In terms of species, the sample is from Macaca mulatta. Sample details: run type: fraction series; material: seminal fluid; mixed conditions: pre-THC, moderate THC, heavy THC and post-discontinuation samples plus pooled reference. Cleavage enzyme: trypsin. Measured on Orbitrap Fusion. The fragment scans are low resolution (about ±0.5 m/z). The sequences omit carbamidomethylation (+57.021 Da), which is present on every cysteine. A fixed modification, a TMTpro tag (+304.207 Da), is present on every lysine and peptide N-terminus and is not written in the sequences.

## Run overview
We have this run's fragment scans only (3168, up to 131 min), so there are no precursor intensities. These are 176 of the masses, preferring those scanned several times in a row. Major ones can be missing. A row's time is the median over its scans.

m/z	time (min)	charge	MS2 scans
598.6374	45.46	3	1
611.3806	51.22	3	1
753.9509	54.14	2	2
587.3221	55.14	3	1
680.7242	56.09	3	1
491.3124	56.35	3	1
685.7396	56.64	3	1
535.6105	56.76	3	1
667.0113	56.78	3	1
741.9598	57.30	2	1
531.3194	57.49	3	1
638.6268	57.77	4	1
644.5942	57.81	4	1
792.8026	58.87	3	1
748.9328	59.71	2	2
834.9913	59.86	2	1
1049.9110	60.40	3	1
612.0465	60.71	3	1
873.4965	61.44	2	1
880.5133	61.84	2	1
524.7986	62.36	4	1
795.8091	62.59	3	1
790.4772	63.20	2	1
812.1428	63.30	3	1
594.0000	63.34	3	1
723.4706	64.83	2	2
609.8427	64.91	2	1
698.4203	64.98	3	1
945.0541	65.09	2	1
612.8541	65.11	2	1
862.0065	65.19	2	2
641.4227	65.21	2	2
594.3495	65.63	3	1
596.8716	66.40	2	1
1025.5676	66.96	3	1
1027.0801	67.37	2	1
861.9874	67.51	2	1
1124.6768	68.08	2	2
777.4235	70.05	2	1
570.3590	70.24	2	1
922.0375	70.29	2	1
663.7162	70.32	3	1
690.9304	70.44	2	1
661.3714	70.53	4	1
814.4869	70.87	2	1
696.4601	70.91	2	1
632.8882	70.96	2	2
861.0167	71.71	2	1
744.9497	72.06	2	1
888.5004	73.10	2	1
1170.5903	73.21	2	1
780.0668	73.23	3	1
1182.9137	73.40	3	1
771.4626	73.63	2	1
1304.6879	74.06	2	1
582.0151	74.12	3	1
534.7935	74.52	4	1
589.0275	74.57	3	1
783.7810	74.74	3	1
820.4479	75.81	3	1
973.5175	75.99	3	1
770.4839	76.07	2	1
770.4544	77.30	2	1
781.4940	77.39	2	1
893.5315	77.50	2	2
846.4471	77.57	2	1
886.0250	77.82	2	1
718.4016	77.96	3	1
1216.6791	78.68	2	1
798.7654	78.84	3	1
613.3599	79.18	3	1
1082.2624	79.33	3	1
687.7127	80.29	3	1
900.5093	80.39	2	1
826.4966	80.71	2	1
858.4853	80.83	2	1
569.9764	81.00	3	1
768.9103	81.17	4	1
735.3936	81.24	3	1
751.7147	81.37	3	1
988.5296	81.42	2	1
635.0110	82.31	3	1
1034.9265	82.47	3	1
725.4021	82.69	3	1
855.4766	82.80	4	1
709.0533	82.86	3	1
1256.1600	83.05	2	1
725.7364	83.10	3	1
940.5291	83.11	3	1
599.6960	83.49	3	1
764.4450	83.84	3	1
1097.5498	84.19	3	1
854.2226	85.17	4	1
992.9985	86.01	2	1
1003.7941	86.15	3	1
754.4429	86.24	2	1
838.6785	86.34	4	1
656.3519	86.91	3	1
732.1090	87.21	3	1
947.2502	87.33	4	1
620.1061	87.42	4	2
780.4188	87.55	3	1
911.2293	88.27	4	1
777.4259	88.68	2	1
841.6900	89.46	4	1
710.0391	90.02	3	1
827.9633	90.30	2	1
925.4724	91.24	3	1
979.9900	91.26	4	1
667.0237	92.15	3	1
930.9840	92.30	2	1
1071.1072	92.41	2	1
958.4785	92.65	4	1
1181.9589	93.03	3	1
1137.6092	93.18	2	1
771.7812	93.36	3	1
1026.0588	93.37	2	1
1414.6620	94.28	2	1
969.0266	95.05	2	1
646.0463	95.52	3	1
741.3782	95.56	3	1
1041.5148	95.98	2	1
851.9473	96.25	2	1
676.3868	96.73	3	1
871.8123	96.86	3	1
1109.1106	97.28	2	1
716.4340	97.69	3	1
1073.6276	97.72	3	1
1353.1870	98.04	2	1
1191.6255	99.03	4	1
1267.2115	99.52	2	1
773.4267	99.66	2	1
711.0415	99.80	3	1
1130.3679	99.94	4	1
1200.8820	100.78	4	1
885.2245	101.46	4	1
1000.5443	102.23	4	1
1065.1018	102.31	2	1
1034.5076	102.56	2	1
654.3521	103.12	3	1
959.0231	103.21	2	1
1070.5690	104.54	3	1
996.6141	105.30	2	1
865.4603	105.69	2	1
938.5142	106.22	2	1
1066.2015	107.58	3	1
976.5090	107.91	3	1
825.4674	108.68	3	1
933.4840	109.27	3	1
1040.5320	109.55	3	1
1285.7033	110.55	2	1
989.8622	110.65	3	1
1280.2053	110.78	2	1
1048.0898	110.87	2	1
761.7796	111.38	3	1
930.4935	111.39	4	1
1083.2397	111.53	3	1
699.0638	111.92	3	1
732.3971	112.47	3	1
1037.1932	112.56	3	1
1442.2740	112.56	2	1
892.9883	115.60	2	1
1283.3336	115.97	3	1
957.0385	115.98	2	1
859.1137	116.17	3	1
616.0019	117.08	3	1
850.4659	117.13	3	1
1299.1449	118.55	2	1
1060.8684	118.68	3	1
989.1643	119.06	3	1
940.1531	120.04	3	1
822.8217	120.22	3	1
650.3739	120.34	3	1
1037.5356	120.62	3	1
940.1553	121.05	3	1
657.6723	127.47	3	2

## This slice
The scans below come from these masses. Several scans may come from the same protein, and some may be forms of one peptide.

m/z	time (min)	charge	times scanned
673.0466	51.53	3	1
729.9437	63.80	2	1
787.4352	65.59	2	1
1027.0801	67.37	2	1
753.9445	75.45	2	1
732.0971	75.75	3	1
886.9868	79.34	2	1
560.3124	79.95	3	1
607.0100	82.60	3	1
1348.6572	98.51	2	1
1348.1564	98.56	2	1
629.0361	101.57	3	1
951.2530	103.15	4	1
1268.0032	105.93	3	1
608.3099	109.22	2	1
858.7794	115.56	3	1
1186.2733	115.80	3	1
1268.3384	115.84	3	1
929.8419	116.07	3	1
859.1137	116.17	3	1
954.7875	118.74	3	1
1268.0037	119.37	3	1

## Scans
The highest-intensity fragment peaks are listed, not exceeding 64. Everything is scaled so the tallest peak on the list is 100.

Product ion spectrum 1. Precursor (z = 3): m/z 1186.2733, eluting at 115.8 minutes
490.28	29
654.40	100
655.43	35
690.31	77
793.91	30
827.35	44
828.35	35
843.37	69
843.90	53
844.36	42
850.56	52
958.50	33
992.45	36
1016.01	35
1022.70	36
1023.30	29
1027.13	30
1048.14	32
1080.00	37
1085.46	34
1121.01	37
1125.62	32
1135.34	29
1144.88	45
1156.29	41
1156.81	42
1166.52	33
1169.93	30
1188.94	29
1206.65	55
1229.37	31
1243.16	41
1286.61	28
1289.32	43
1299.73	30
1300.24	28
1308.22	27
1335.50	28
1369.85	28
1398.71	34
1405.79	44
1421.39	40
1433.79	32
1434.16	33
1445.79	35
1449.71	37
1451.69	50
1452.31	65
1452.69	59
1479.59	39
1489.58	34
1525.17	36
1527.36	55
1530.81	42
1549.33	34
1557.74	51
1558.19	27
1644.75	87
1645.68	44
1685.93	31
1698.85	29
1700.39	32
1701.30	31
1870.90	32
Annotated peaks: -
Rank 1: unidentified

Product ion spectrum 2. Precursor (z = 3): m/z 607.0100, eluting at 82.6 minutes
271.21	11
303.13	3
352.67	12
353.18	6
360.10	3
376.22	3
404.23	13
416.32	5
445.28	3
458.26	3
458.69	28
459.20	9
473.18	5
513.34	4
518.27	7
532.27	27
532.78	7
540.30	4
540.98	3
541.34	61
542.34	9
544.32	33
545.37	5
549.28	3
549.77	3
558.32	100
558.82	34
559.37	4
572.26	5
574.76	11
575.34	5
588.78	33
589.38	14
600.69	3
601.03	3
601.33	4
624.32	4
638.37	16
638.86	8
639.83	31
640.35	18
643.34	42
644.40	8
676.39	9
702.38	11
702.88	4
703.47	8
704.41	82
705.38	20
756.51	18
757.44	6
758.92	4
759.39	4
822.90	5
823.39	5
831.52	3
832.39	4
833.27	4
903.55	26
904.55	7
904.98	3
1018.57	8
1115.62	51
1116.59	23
Annotated peaks: y2 at 303.13 | y3 at 416.32 | y4 at 544.32 | y5 at 643.34 | y6 at 756.51 | y7 at 903.55 | y8 at 1018.57 | y9 at 1115.62 | y9^2 at 558.32 | y10^2 at 639.83 | b1 at 404.23 | b2 at 541.34 | b2^2 at 271.21 | b3 at 704.41 | b3^2 at 352.67 | b5^2 at 458.69 | b6^2 at 532.27 | b7^2 at 588.78 | b8^2 at 638.37 | b9^2 at 702.38 | b10^2 at 758.92 | b11^2 at 822.90 | a1 at 376.22 | a2 at 513.34 | a3 at 676.39 | b2+i at 542.34 | y4+i at 545.37 | y5+i at 644.40 | b3+i at 705.38 | y6+i at 757.44 | y7+i at 904.55 | y9+i at 1116.59
Rank 1: VHYPDFLVQIQR (confidence 99%)
Protein: Prominin 2 (PROM2, A0A5F8ALX6)

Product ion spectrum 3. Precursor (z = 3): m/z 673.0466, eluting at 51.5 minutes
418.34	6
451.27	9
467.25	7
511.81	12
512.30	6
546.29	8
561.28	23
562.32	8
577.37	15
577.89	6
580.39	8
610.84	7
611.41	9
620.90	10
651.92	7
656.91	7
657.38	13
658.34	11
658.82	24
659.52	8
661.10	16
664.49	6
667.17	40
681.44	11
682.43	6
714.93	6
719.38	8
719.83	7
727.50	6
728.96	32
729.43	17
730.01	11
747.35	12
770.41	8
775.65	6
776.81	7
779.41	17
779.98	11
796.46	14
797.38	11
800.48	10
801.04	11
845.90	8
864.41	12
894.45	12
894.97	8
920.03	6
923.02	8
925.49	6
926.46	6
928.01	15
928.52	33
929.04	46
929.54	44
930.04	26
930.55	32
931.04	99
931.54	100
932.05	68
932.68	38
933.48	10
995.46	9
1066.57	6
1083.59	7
Annotated peaks: y5 at 561.28 | y8 at 864.41 | y9 at 995.46 | y10 at 1066.57 | y12^2 at 800.48 | b1 at 418.34 | b4^2 at 511.81 | b5^2 at 577.37 | b6^2 at 620.90 | b7^2 at 664.49 | b8^2 at 728.96 | b9^2 at 779.41 | b9-18^2 at 770.41 | prec-18^3 at 667.17 | y5+i at 562.32
Rank 1: LKTAMSSETPTSR (confidence 99%)
Protein: Lactoperoxidase (LPO, F7BAC5)

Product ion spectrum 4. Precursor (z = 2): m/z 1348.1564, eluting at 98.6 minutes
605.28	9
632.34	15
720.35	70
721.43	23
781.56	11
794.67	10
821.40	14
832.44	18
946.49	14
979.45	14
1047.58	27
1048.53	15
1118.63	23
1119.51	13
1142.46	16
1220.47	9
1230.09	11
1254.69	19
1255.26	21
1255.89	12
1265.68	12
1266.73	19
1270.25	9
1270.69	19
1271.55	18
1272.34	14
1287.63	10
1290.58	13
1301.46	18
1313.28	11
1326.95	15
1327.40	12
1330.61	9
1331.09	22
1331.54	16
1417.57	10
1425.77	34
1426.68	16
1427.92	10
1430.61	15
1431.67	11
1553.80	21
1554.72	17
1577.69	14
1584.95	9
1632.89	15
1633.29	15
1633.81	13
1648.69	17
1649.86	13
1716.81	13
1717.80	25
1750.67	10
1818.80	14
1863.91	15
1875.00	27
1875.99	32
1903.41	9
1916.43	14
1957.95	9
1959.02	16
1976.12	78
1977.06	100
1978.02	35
Annotated peaks: y6 at 632.34 | y8 at 832.44 | y9 at 946.49 | y10 at 1047.58 | y11 at 1118.63 | y12 at 1265.68 | y13 at 1425.77 | y14 at 1553.80 | y15 at 1716.81 | y17 at 1875.00 | y18 at 1976.12 | b2 at 605.28 | b3 at 720.35 | b4 at 821.40 | b6 at 979.45 | b7 at 1142.46 | b8 at 1270.69 | b9 at 1430.61 | b10 at 1577.69 | b11 at 1648.69 | b13 at 1863.91 | y18-18 at 1957.95 | y18-17 at 1959.02 | b3+i at 721.43 | y10+i at 1048.53 | y11+i at 1119.51 | b8+i at 1271.55 | y13+i at 1426.68 | b9+i at 1431.67 | y14+i at 1554.72 | b11+i at 1649.86 | y17+i at 1875.99 | y18+i at 1977.06
Rank 1: NWDTGTYQCFATNSLGTIVSR (confidence 99%)
Protein: Contactin 3 (CNTN3, F7HRQ9)

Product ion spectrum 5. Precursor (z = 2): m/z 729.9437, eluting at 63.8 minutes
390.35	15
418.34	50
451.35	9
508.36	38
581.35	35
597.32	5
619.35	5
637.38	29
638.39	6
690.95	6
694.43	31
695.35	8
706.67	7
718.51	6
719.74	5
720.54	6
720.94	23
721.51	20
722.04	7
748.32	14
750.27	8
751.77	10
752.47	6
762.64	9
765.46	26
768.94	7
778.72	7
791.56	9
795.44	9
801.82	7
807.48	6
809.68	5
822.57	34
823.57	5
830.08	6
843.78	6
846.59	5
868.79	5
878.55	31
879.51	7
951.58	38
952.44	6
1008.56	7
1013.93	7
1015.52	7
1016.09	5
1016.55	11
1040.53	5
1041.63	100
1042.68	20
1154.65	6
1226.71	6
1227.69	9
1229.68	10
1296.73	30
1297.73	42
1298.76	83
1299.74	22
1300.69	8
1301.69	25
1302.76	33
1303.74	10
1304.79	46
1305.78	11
Annotated peaks: y1 at 451.35 | y2 at 508.36 | y3 at 637.38 | y4 at 765.46 | y5 at 878.55 | y6 at 1041.63 | b1 at 418.34 | b2 at 581.35 | b3 at 694.43 | b4 at 822.57 | b5 at 951.58 | b6 at 1008.56 | y3-18 at 619.35 | a1 at 390.35 | prec-18^2 at 720.94 | y3+i at 638.39 | b3+i at 695.35 | b4+i at 823.57 | y5+i at 879.51 | b5+i at 952.44 | y6+i at 1042.68
Rank 1: IYLQEGK (confidence 99%)
Protein: Phosphatidylethanolamine binding protein 4 (PEBP4, F6S0N0)

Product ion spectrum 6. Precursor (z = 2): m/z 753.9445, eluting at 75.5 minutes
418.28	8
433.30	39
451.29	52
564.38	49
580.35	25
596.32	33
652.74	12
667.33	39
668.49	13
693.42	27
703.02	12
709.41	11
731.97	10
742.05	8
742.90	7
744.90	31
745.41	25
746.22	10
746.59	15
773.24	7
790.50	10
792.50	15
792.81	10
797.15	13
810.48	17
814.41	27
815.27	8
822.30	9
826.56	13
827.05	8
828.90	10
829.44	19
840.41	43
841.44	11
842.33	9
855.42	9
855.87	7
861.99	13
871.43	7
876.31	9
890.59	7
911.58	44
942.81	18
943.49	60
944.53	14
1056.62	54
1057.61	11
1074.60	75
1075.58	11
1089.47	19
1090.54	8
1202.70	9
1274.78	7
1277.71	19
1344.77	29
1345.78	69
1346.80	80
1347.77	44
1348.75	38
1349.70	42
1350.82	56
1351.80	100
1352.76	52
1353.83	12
Annotated peaks: y1 at 451.29 | y2 at 564.38 | y3 at 693.42 | y4 at 840.41 | y5 at 911.58 | y6 at 1074.60 | b1 at 433.30 | b2 at 596.32 | b3 at 667.33 | b4 at 814.41 | b5 at 943.49 | b6 at 1056.62 | prec-18^2 at 744.90 | b3+i at 668.49 | b4+i at 815.27 | y4+i at 841.44 | b5+i at 944.53 | y6+i at 1075.58
Rank 1: QYAFELK (confidence 99%)
Protein: Complement component C9 (C9, F7GRY2)

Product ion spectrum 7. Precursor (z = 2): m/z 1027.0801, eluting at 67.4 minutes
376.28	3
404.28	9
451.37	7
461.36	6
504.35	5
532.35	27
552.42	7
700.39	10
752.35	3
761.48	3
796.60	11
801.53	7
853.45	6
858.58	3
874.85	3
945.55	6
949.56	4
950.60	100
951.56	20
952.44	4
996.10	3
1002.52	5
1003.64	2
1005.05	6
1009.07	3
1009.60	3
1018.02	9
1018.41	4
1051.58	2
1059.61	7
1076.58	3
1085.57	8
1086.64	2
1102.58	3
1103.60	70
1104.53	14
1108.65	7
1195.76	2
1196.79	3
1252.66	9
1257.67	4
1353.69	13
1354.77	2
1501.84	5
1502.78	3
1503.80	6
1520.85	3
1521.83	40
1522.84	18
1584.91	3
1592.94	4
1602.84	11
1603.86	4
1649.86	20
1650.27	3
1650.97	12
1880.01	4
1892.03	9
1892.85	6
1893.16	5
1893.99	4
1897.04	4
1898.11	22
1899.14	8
Annotated peaks: y1 at 451.37 | y2 at 552.42 | y4 at 796.60 | y5 at 853.45 | y6 at 950.60 | y7 at 1051.58 | y8 at 1108.65 | y9 at 1195.76 | y10 at 1252.66 | y11 at 1353.69 | y13 at 1521.83 | y13^2 at 761.48 | y14 at 1592.94 | y15 at 1649.86 | b1 at 404.28 | b2 at 461.36 | b3 at 532.35 | b5 at 700.39 | b6 at 801.53 | b7 at 858.58 | b8 at 945.55 | b9 at 1002.52 | b10 at 1103.60 | b12 at 1257.67 | b13 at 1354.77 | b14 at 1501.84 | b15 at 1602.84 | y13-18 at 1503.80 | b10-18 at 1085.57 | b15-18 at 1584.91 | a1 at 376.28 | a3 at 504.35 | prec-18^2 at 1018.02 | y6+i at 951.56 | b9+i at 1003.64 | b10-18+i at 1086.64 | b10+i at 1104.53 | b14+i at 1502.78 | y13+i at 1522.84 | b15+i at 1603.86
Rank 1: VGAPATGSGTPGPFTK (confidence 99%)
Protein: Chitotriosidase-1 (CHIT1, F7E1Y2)

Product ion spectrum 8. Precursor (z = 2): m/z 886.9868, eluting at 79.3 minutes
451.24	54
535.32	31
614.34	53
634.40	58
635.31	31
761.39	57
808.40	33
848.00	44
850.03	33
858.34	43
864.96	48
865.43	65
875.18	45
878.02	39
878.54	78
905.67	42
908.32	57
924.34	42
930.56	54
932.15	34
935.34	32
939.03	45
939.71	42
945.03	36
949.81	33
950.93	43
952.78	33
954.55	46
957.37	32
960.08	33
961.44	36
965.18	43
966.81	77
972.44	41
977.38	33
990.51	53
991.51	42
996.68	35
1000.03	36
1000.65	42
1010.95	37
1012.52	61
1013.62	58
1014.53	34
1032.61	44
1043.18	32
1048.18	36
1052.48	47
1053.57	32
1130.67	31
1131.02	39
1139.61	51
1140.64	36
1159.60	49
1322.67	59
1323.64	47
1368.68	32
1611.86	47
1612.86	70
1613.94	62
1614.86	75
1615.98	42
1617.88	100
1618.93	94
Annotated peaks: y1 at 451.24 | y2 at 614.34 | y3 at 761.39 | y6 at 1052.48 | y7 at 1139.61 | b2 at 535.32 | b3 at 634.40 | b5 at 808.40 | b6 at 865.43 | b7 at 1012.52 | b8 at 1159.60 | b9 at 1322.67 | prec-18^2 at 878.02 | b3+i at 635.31 | y6+i at 1053.57 | y7+i at 1140.64 | b9+i at 1323.64
Rank 1: TEVSSGFFYK (confidence 99%)
Protein: Chaperonin containing TCP1 subunit 6B (CCT6B, A0A1D5QC11)

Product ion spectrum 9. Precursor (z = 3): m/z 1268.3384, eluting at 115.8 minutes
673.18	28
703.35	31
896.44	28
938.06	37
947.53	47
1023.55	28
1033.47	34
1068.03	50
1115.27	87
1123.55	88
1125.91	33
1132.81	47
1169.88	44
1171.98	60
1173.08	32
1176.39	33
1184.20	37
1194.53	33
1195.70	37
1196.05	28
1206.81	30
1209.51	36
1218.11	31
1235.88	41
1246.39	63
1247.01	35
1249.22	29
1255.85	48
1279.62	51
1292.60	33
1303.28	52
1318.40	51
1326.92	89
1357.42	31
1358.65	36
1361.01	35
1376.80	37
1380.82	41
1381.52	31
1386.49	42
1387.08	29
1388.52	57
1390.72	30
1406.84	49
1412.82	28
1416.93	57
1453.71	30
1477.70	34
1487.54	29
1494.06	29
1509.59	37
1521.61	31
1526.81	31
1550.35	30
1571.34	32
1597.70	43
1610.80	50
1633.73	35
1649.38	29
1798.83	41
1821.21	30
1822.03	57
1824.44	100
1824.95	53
Annotated peaks: y12 at 1279.62 | y25^2 at 1494.06 | y26^2 at 1550.35 | b4 at 703.35 | b7 at 1033.47 | b11^2 at 896.44 | b19^2 at 1326.92 | b22-18^2 or b22-17^2 at 1453.71
Rank 1: VEGLLGCKPEVTIECTGAEASIQAGIYATR via the M+1 peak (confidence 45%)
Protein: Sorbitol dehydrogenase (SORD, F6XVN0), if the peptide is right

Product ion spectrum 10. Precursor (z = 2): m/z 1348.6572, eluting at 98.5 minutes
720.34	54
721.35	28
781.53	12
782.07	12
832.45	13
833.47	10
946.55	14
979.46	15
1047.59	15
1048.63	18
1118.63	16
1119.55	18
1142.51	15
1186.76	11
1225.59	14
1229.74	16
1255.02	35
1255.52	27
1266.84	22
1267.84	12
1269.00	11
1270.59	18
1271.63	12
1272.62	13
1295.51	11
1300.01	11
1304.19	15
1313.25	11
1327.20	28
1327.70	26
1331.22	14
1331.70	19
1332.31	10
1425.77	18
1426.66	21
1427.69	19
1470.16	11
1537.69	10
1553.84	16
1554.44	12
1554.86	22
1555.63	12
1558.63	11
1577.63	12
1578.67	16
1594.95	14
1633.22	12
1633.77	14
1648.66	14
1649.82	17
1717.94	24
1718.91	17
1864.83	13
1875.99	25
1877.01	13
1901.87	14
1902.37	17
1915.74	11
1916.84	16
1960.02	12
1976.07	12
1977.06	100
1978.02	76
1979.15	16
Relative to scan 4, the neutral mass is about 1.00 Da heavier. The peaks in common include scan 4's b3, b6, b7, b8, b10, b11 and y8.
Annotated peaks: y8 at 832.45 | y10 at 1048.63 | y11 at 1119.55 | y12 at 1266.84 | y13 at 1426.66 | y14 at 1554.86 | y15 at 1717.94 | y17 at 1875.99 | y18 at 1977.06 | b3 at 720.34 | b6 at 979.46 | b7 at 1142.51 | b8 at 1270.59 | b10 at 1577.63 | b11 at 1648.66 | b13 at 1864.83 | y18-17 at 1960.02 | b3+i at 721.35 | y12+i at 1267.84 | b8+i at 1271.63 | y13+i at 1427.69 | b11+i at 1649.82 | y15+i at 1718.91 | y17+i at 1877.01 | y18+i at 1978.02
Rank 1: NWDTGTYQCFATN[Deamidated]SLGTIVSR (confidence 80%); or NWDTGTYQ[Deamidated]CFATNSLGTIVSR (confidence 10%)
Protein: Contactin 3 (CNTN3, F7HRQ9)

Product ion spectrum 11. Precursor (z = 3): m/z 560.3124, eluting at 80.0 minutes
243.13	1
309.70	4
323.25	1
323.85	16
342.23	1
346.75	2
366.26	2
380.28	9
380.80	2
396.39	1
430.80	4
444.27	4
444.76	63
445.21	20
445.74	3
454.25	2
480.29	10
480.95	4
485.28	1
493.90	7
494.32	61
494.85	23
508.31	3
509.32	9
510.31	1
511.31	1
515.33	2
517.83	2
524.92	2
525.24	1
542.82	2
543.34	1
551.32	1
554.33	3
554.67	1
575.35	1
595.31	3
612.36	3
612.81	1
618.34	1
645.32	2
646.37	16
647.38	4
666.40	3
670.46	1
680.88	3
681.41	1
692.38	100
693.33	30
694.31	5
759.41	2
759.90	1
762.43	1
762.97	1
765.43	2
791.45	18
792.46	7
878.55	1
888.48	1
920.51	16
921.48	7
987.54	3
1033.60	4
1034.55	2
Annotated peaks: y4 at 508.31 | y5 at 595.31 | y6 at 692.38 | y6^2 at 346.75 | y7 at 791.45 | y8 at 920.51 | y9 at 1033.60 | b2 at 509.32 | b3 at 646.37 | b3^2 at 323.85 | b4^2 at 380.28 | b5^2 at 444.76 | b6 at 987.54 | b6^2 at 494.32 | prec-18^3 at 554.33 | b2+i at 510.31 | b3+i at 647.38 | y6+i at 693.33 | y7+i at 792.46 | y8+i at 921.48 | y9+i at 1034.55
Rank 1: FGHLEVPSSVFR (confidence 99%)
Protein: Lactoperoxidase (LPO, F7BAC5)

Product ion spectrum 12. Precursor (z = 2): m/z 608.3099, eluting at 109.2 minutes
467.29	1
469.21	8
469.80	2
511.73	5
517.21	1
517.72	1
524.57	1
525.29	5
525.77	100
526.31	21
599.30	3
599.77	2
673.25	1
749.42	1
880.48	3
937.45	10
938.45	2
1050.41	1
Annotated peaks: b5 at 880.48 | b6 at 937.45 | prec-18^2 at 599.30 | b6+i at 938.45
Rank 1: GSWNMGIF (confidence 90%)
Protein: Phosphatidylethanolamine binding protein 4 (PEBP4, F6S0N0)

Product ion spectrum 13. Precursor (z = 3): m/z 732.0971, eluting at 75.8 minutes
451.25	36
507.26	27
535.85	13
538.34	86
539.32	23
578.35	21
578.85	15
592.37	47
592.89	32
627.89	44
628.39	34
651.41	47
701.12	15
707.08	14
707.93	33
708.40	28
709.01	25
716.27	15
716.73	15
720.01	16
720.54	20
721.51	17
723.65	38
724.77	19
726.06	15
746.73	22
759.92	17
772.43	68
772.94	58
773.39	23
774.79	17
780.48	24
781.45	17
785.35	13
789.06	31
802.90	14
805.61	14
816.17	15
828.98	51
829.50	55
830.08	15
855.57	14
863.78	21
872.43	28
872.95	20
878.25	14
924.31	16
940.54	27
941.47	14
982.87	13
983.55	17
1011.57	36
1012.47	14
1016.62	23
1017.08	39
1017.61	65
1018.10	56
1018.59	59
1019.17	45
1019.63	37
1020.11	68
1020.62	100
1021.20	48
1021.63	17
Annotated peaks: y1 at 451.25 | y2 at 538.34 | y3 at 651.41 | y4 at 780.48 | y5 at 940.54 | y6 at 1011.57 | b3^2 at 507.26 | b4^2 at 535.85 | b5^2 at 592.37 | b6^2 at 627.89 | b7^2 at 707.93 | b8^2 at 772.43 | b9^2 at 828.98 | b10^2 at 872.43 | y2+i at 539.32 | y5+i at 941.47 | y6+i at 1012.47
Rank 1: KFEGIACEISK (confidence 99%)
Protein: Complement component C9 (C9, F7GRY2)

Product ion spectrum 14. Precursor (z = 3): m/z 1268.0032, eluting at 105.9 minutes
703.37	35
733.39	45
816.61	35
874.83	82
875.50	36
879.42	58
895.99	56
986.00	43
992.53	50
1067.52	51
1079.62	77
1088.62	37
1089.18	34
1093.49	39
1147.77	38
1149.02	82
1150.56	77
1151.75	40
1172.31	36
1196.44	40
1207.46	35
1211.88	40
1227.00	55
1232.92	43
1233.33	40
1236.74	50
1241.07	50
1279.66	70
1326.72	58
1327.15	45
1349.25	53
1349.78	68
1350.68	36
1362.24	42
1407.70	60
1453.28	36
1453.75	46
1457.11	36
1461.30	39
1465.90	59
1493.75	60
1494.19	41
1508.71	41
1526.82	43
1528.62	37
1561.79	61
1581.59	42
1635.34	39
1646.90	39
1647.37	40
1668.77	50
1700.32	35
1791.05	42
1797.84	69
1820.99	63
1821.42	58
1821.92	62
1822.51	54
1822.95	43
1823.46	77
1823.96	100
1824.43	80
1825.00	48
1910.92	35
Annotated peaks: y8 at 879.42 | y9 at 992.53 | y10 at 1079.62 | y11 at 1150.56 | y12 at 1279.66 | y13 at 1350.68 | y14 at 1407.70 | y15 at 1508.71 | y16 at 1668.77 | y17 at 1797.84 | y18 at 1910.92 | y25^2 at 1493.75 | y28^2 at 1635.34 | y29^2 at 1700.32 | b4 at 703.37 | b5 at 816.61 | b8 at 1465.90 | b11 at 1791.05 | b11^2 at 895.99 | b15^2 at 1147.77 | b17^2 at 1227.00 | b19^2 at 1326.72 | b20^2 at 1362.24 | b24^2 at 1561.79 | b26^2 at 1647.37 | b8^2 or y7-18 at 733.39 | y11+i at 1151.75
Rank 1: VEGLLGCKPEVTIECTGAEASIQAGIYATR (confidence 99%)
Protein: Sorbitol dehydrogenase (SORD, F6XVN0)

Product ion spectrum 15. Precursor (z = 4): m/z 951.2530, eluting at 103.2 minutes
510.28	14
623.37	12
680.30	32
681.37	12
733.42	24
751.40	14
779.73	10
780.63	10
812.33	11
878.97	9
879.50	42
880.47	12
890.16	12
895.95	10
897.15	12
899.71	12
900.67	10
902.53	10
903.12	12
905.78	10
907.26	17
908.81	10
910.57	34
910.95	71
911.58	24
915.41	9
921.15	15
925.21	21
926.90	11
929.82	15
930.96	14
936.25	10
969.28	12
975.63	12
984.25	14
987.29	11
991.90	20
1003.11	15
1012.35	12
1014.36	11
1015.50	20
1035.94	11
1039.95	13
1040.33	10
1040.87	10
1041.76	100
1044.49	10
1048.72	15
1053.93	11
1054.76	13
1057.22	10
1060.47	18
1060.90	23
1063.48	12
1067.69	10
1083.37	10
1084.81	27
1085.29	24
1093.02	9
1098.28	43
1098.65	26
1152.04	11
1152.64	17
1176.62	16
Annotated peaks: y4 at 510.28 | y5 at 623.37 | y6 at 680.30 | y7 at 751.40 | y8 at 879.50 | y17^2 at 899.71 | b13^2 at 1003.11 | b14^2 at 1067.69 | y7-18 or b8^2 at 733.42 | y6+i at 681.37 | y8+i at 880.47
Rank 1: VEGLLGCKPEVTIECTGAEASIQAGIYATR (confidence 90%)
Protein: Sorbitol dehydrogenase (SORD, F6XVN0)

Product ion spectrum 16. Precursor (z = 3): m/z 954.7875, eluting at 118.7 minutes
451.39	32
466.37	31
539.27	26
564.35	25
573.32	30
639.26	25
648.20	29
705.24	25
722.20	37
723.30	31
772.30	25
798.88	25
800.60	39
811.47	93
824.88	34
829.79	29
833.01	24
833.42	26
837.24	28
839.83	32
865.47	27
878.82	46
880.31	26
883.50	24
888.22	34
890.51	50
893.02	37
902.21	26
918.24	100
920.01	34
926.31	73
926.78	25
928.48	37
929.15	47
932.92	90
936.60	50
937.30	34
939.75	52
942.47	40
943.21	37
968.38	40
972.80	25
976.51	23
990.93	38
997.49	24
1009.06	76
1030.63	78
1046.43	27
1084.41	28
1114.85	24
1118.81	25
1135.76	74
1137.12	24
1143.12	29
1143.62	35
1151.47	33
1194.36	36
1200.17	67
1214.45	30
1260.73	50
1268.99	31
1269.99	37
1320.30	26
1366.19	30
Annotated peaks: y6 at 722.20 | y8 at 926.31 | b7 at 890.51 | b10 at 1260.73 | b19^2 at 1114.85 | y6-17 at 705.24 | y9 or b17^2 at 997.49 | y22^2 or b20^2 at 1194.36
Rank 1: GLGGAMVWALDLDDFAGFSCDQGR (confidence 80%)
Protein: Chitotriosidase-1 (CHIT1, F7E1Y2), if the peptide is right

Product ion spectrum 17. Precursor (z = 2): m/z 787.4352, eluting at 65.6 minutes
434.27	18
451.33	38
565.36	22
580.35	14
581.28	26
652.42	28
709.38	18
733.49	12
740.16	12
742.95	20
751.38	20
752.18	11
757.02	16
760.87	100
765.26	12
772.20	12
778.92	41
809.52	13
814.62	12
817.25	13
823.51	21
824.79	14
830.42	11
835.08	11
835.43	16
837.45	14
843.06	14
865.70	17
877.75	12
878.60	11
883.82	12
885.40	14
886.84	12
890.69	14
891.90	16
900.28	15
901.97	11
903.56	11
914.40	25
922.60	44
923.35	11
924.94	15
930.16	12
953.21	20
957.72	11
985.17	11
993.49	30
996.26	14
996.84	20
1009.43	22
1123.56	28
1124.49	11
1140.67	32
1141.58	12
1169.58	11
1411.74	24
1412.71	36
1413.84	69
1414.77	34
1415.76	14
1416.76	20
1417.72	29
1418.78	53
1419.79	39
Annotated peaks: y1 at 451.33 | y2 at 565.36 | y3 at 751.38 | y5 at 922.60 | y6 at 993.49 | y7 at 1140.67 | b1 at 434.27 | b2 at 581.28 | b3 at 652.42 | b4 at 709.38 | b5 at 823.51 | b6 at 1009.43 | b7 at 1123.56 | y3-18 at 733.49 | prec-18^2 at 778.92 | y3+i at 752.18 | b7+i at 1124.49 | y7+i at 1141.58
Rank 1: EFAGNWNK (confidence 99%)
Protein: Lactadherin isoform a (MFGE8, G7MYS0)

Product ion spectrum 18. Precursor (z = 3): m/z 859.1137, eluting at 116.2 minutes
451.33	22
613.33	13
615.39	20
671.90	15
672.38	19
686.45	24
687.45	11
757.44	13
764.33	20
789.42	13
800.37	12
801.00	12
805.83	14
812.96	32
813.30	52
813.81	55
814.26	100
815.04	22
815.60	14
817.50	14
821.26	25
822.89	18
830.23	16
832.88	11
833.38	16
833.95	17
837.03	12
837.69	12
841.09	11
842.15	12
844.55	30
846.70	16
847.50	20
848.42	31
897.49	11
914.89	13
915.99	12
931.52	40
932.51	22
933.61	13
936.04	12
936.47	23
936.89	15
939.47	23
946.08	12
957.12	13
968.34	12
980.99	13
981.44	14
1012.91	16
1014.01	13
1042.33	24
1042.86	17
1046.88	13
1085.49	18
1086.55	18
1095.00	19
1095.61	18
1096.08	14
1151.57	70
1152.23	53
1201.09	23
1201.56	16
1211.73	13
Annotated peaks: y5 at 615.39 | y6 at 686.45 | y7 at 757.44 | y8 at 844.55 | y9 at 931.52 | b19^2 at 1151.57 | b5-18 at 939.47 | b12-18^2 at 813.30 | b6 or b18-18^2 at 1085.49 | y6+i at 687.45 | y9+i at 932.51
Rank 1: YVCMVQTGVDSVSSAADLIVR via the M+1 peak (confidence 50%); or YVCMVQ[Deamidated]TGVDSVSSAADLIVR (confidence 35%)
Protein: Contactin 3 (CNTN3, F7HRQ9)

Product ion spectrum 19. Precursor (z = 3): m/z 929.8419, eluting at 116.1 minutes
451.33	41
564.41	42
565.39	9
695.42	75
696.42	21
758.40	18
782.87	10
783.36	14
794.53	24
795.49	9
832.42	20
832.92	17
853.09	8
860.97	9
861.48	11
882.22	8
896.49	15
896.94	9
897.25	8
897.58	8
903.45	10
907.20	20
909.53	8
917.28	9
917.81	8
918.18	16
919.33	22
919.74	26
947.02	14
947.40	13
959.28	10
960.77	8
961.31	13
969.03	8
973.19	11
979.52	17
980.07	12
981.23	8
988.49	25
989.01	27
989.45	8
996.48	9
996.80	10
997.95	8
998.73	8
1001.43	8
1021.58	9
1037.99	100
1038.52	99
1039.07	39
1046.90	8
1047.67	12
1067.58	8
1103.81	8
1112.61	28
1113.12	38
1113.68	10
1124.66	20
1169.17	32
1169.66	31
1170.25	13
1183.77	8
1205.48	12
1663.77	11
Annotated peaks: y1 at 451.33 | y2 at 564.41 | y3 at 695.42 | y4 at 794.53 | y6 at 996.48 | y7 at 1067.58 | y8 at 1124.66 | b7 at 1021.58 | b12^2 at 783.36 | b13 at 1663.77 | b13^2 at 832.42 | b14^2 at 860.97 | b15^2 at 896.49 | b16^2 at 947.02 | b18^2 at 1046.90 | b19^2 at 1112.61 | b20^2 at 1169.17 | b17-18^2 at 988.49 | b18-18^2 at 1037.99 | b19-18^2 at 1103.81 | y2+i at 565.39 | y3+i at 696.42 | y4+i at 795.49
Rank 1: LSAASTWLEDEGVGATTVMLK (confidence 90%)
Protein: Hypoxia up-regulated protein 1 (HYOU1, H9Z4E0)

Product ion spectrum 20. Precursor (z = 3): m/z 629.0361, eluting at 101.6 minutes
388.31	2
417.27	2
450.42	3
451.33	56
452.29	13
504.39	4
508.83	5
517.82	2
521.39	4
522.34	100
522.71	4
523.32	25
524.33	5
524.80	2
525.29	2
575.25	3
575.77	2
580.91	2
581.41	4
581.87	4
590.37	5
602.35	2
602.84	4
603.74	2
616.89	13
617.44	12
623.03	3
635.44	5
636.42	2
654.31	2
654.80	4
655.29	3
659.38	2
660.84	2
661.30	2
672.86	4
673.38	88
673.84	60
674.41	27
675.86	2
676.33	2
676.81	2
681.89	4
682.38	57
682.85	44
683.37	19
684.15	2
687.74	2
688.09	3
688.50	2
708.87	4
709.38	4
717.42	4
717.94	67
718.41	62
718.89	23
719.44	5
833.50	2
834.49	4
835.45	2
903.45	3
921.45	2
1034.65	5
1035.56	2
Annotated peaks: y1 at 451.33 | y2 at 522.34 | y3 at 635.44 | b3 at 590.37 | b6 at 921.45 | b10^2 at 682.38 | b11^2 at 717.94 | y2-18 at 504.39 | y3-18 at 617.44 | b7-18^2 at 508.83 | b9-18^2 at 616.89 | b10-18^2 at 673.38 | y1+i at 452.29 | y3+i at 636.42
Rank 1: GIDPFSLDTLAK (confidence 99%)
Protein: Chaperonin containing TCP1 subunit 6B (CCT6B, A0A1D5QC11)

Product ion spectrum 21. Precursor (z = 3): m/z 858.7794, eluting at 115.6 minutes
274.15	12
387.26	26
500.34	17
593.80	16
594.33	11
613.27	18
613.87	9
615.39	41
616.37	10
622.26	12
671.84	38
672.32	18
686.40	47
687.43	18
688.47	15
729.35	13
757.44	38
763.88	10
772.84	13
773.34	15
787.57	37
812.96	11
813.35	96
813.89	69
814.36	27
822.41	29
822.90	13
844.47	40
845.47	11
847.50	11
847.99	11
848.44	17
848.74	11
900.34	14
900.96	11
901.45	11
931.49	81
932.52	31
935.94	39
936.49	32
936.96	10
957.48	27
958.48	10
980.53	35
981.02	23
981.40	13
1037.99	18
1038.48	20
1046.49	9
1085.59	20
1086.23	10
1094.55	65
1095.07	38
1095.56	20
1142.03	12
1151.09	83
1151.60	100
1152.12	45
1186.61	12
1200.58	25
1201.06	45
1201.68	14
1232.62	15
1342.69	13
Annotated peaks: y2 at 274.15 | y3 at 387.26 | y4 at 500.34 | y5 at 615.39 | y6 at 686.40 | y7 at 757.44 | y8 at 844.47 | y9 at 931.49 | y12 at 1232.62 | b5 at 957.48 | b7 at 1186.61 | b9 at 1342.69 | b9^2 at 671.84 | b10^2 at 729.35 | b11^2 at 773.34 | b12^2 at 822.41 | b16^2 at 980.53 | b17^2 at 1038.48 | b18^2 at 1094.55 | b19^2 at 1151.09 | b20^2 at 1201.06 | b11-18^2 at 763.88 | b12-18^2 at 813.35 | b15-18^2 at 935.94 | b19-18^2 at 1142.03 | b6 or b18-18^2 at 1085.59 | y5+i at 616.37 | y6+i at 687.43 | y8+i at 845.47 | y9+i at 932.52 | b5+i at 958.48
Rank 1: YVCMVQTGVDSVSSAADLIVR (confidence 99%)
Protein: Contactin 3 (CNTN3, F7HRQ9)

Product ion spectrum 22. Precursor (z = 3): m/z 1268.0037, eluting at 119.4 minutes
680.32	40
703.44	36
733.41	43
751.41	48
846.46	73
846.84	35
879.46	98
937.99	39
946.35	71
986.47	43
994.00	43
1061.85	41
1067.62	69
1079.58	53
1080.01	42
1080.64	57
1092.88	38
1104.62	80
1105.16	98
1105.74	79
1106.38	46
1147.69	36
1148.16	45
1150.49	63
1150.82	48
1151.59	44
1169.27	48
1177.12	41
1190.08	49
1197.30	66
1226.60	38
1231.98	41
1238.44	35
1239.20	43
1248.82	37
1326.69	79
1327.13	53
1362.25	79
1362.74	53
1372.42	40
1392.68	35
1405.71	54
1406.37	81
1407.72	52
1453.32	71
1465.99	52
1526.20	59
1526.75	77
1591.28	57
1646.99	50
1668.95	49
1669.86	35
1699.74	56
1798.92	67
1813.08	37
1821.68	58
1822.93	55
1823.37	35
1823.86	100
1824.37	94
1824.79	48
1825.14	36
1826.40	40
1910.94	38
The same precursor as scan 14, but 13 min later. Shared peaks include that scan's b20^2, b26^2, y8, y10, y11, y14, y16 and y18.
Annotated peaks: y6 at 680.32 | y7 at 751.41 | y8 at 879.46 | y10 at 1079.58 | y11 at 1150.49 | y14 at 1407.72 | y16 at 1668.95 | y18 at 1910.94 | y22^2 at 1169.27 | y29^2 at 1699.74 | b4 at 703.44 | b10^2 at 846.46 | b14^2 at 1067.62 | b15^2 at 1147.69 | b17^2 at 1226.60 | b19^2 at 1326.69 | b20^2 at 1362.25 | b21^2 at 1405.71 | b23^2 at 1526.75 | b26^2 at 1646.99 | y16+i at 1669.86
Rank 1: VEGLLGCKPEVTIECTGAEASIQAGIYATR (confidence 99%)
Protein: Sorbitol dehydrogenase (SORD, F6XVN0)

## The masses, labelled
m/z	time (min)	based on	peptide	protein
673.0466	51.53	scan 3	LKTAMSSETPTSR	LPO
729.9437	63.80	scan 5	IYLQEGK	PEBP4
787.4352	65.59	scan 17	EFAGNWNK	MFGE8
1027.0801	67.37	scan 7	VGAPATGSGTPGPFTK	CHIT1
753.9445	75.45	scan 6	QYAFELK	Complement component C9 (F7GRY2)
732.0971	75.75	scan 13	KFEGIACEISK	Complement component C9 (F7GRY2)
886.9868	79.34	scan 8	TEVSSGFFYK	CCT6B
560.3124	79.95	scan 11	FGHLEVPSSVFR	LPO
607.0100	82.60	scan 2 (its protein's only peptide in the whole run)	VHYPDFLVQIQR	PROM2 (rests on one peptide)
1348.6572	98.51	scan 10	NWDTGTYQCFATN[Deamidated]SLGTIVSR (uncertain)	CNTN3
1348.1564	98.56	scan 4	NWDTGTYQCFATNSLGTIVSR	CNTN3
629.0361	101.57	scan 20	GIDPFSLDTLAK	CCT6B
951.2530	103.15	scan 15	VEGLLGCKPEVTIECTGAEASIQAGIYATR	SORD
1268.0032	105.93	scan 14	VEGLLGCKPEVTIECTGAEASIQAGIYATR	SORD
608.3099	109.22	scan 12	GSWNMGIF	PEBP4
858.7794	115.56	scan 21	YVCMVQTGVDSVSSAADLIVR	CNTN3
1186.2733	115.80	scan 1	not assigned	-
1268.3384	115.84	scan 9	VEGLLGCKPEVTIECTGAEASIQAGIYATR via the M+1 peak (only a guess)	SORD, if the peptide is right
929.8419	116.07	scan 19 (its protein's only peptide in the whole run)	LSAASTWLEDEGVGATTVMLK	HYOU1 (rests on one peptide)
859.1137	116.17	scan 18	YVCMVQTGVDSVSSAADLIVR via the M+1 peak (uncertain)	CNTN3
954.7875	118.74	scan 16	GLGGAMVWALDLDDFAGFSCDQGR (uncertain)	CHIT1, if the peptide is right
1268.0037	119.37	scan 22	VEGLLGCKPEVTIECTGAEASIQAGIYATR	SORD

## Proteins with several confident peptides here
- Scans 3 and 11: 2 peptides of Lactoperoxidase (LPO, F7BAC5). These scans cover residues 56-68 and 466-477 of its 712 residues.
- Scans 4, 10, 18 and 21: 2 peptides of Contactin 3 (CNTN3, F7HRQ9). These scans cover residues 92-112 and 575-595 of its 1028 residues.
- Scans 5 and 12: 2 peptides of Phosphatidylethanolamine binding protein 4 (PEBP4, F6S0N0). These scans cover residues 154-160 and 173-180 of its 223 residues.
- Scans 6 and 13: 2 peptides of Complement component C9 (C9, F7GRY2). These scans cover residues 437-443 and 535-545 of its 561 residues.
- Scans 8 and 20: 2 peptides of Chaperonin containing TCP1 subunit 6B (CCT6B, A0A1D5QC11). These scans cover residues 242-251 and 296-307 of its 531 residues.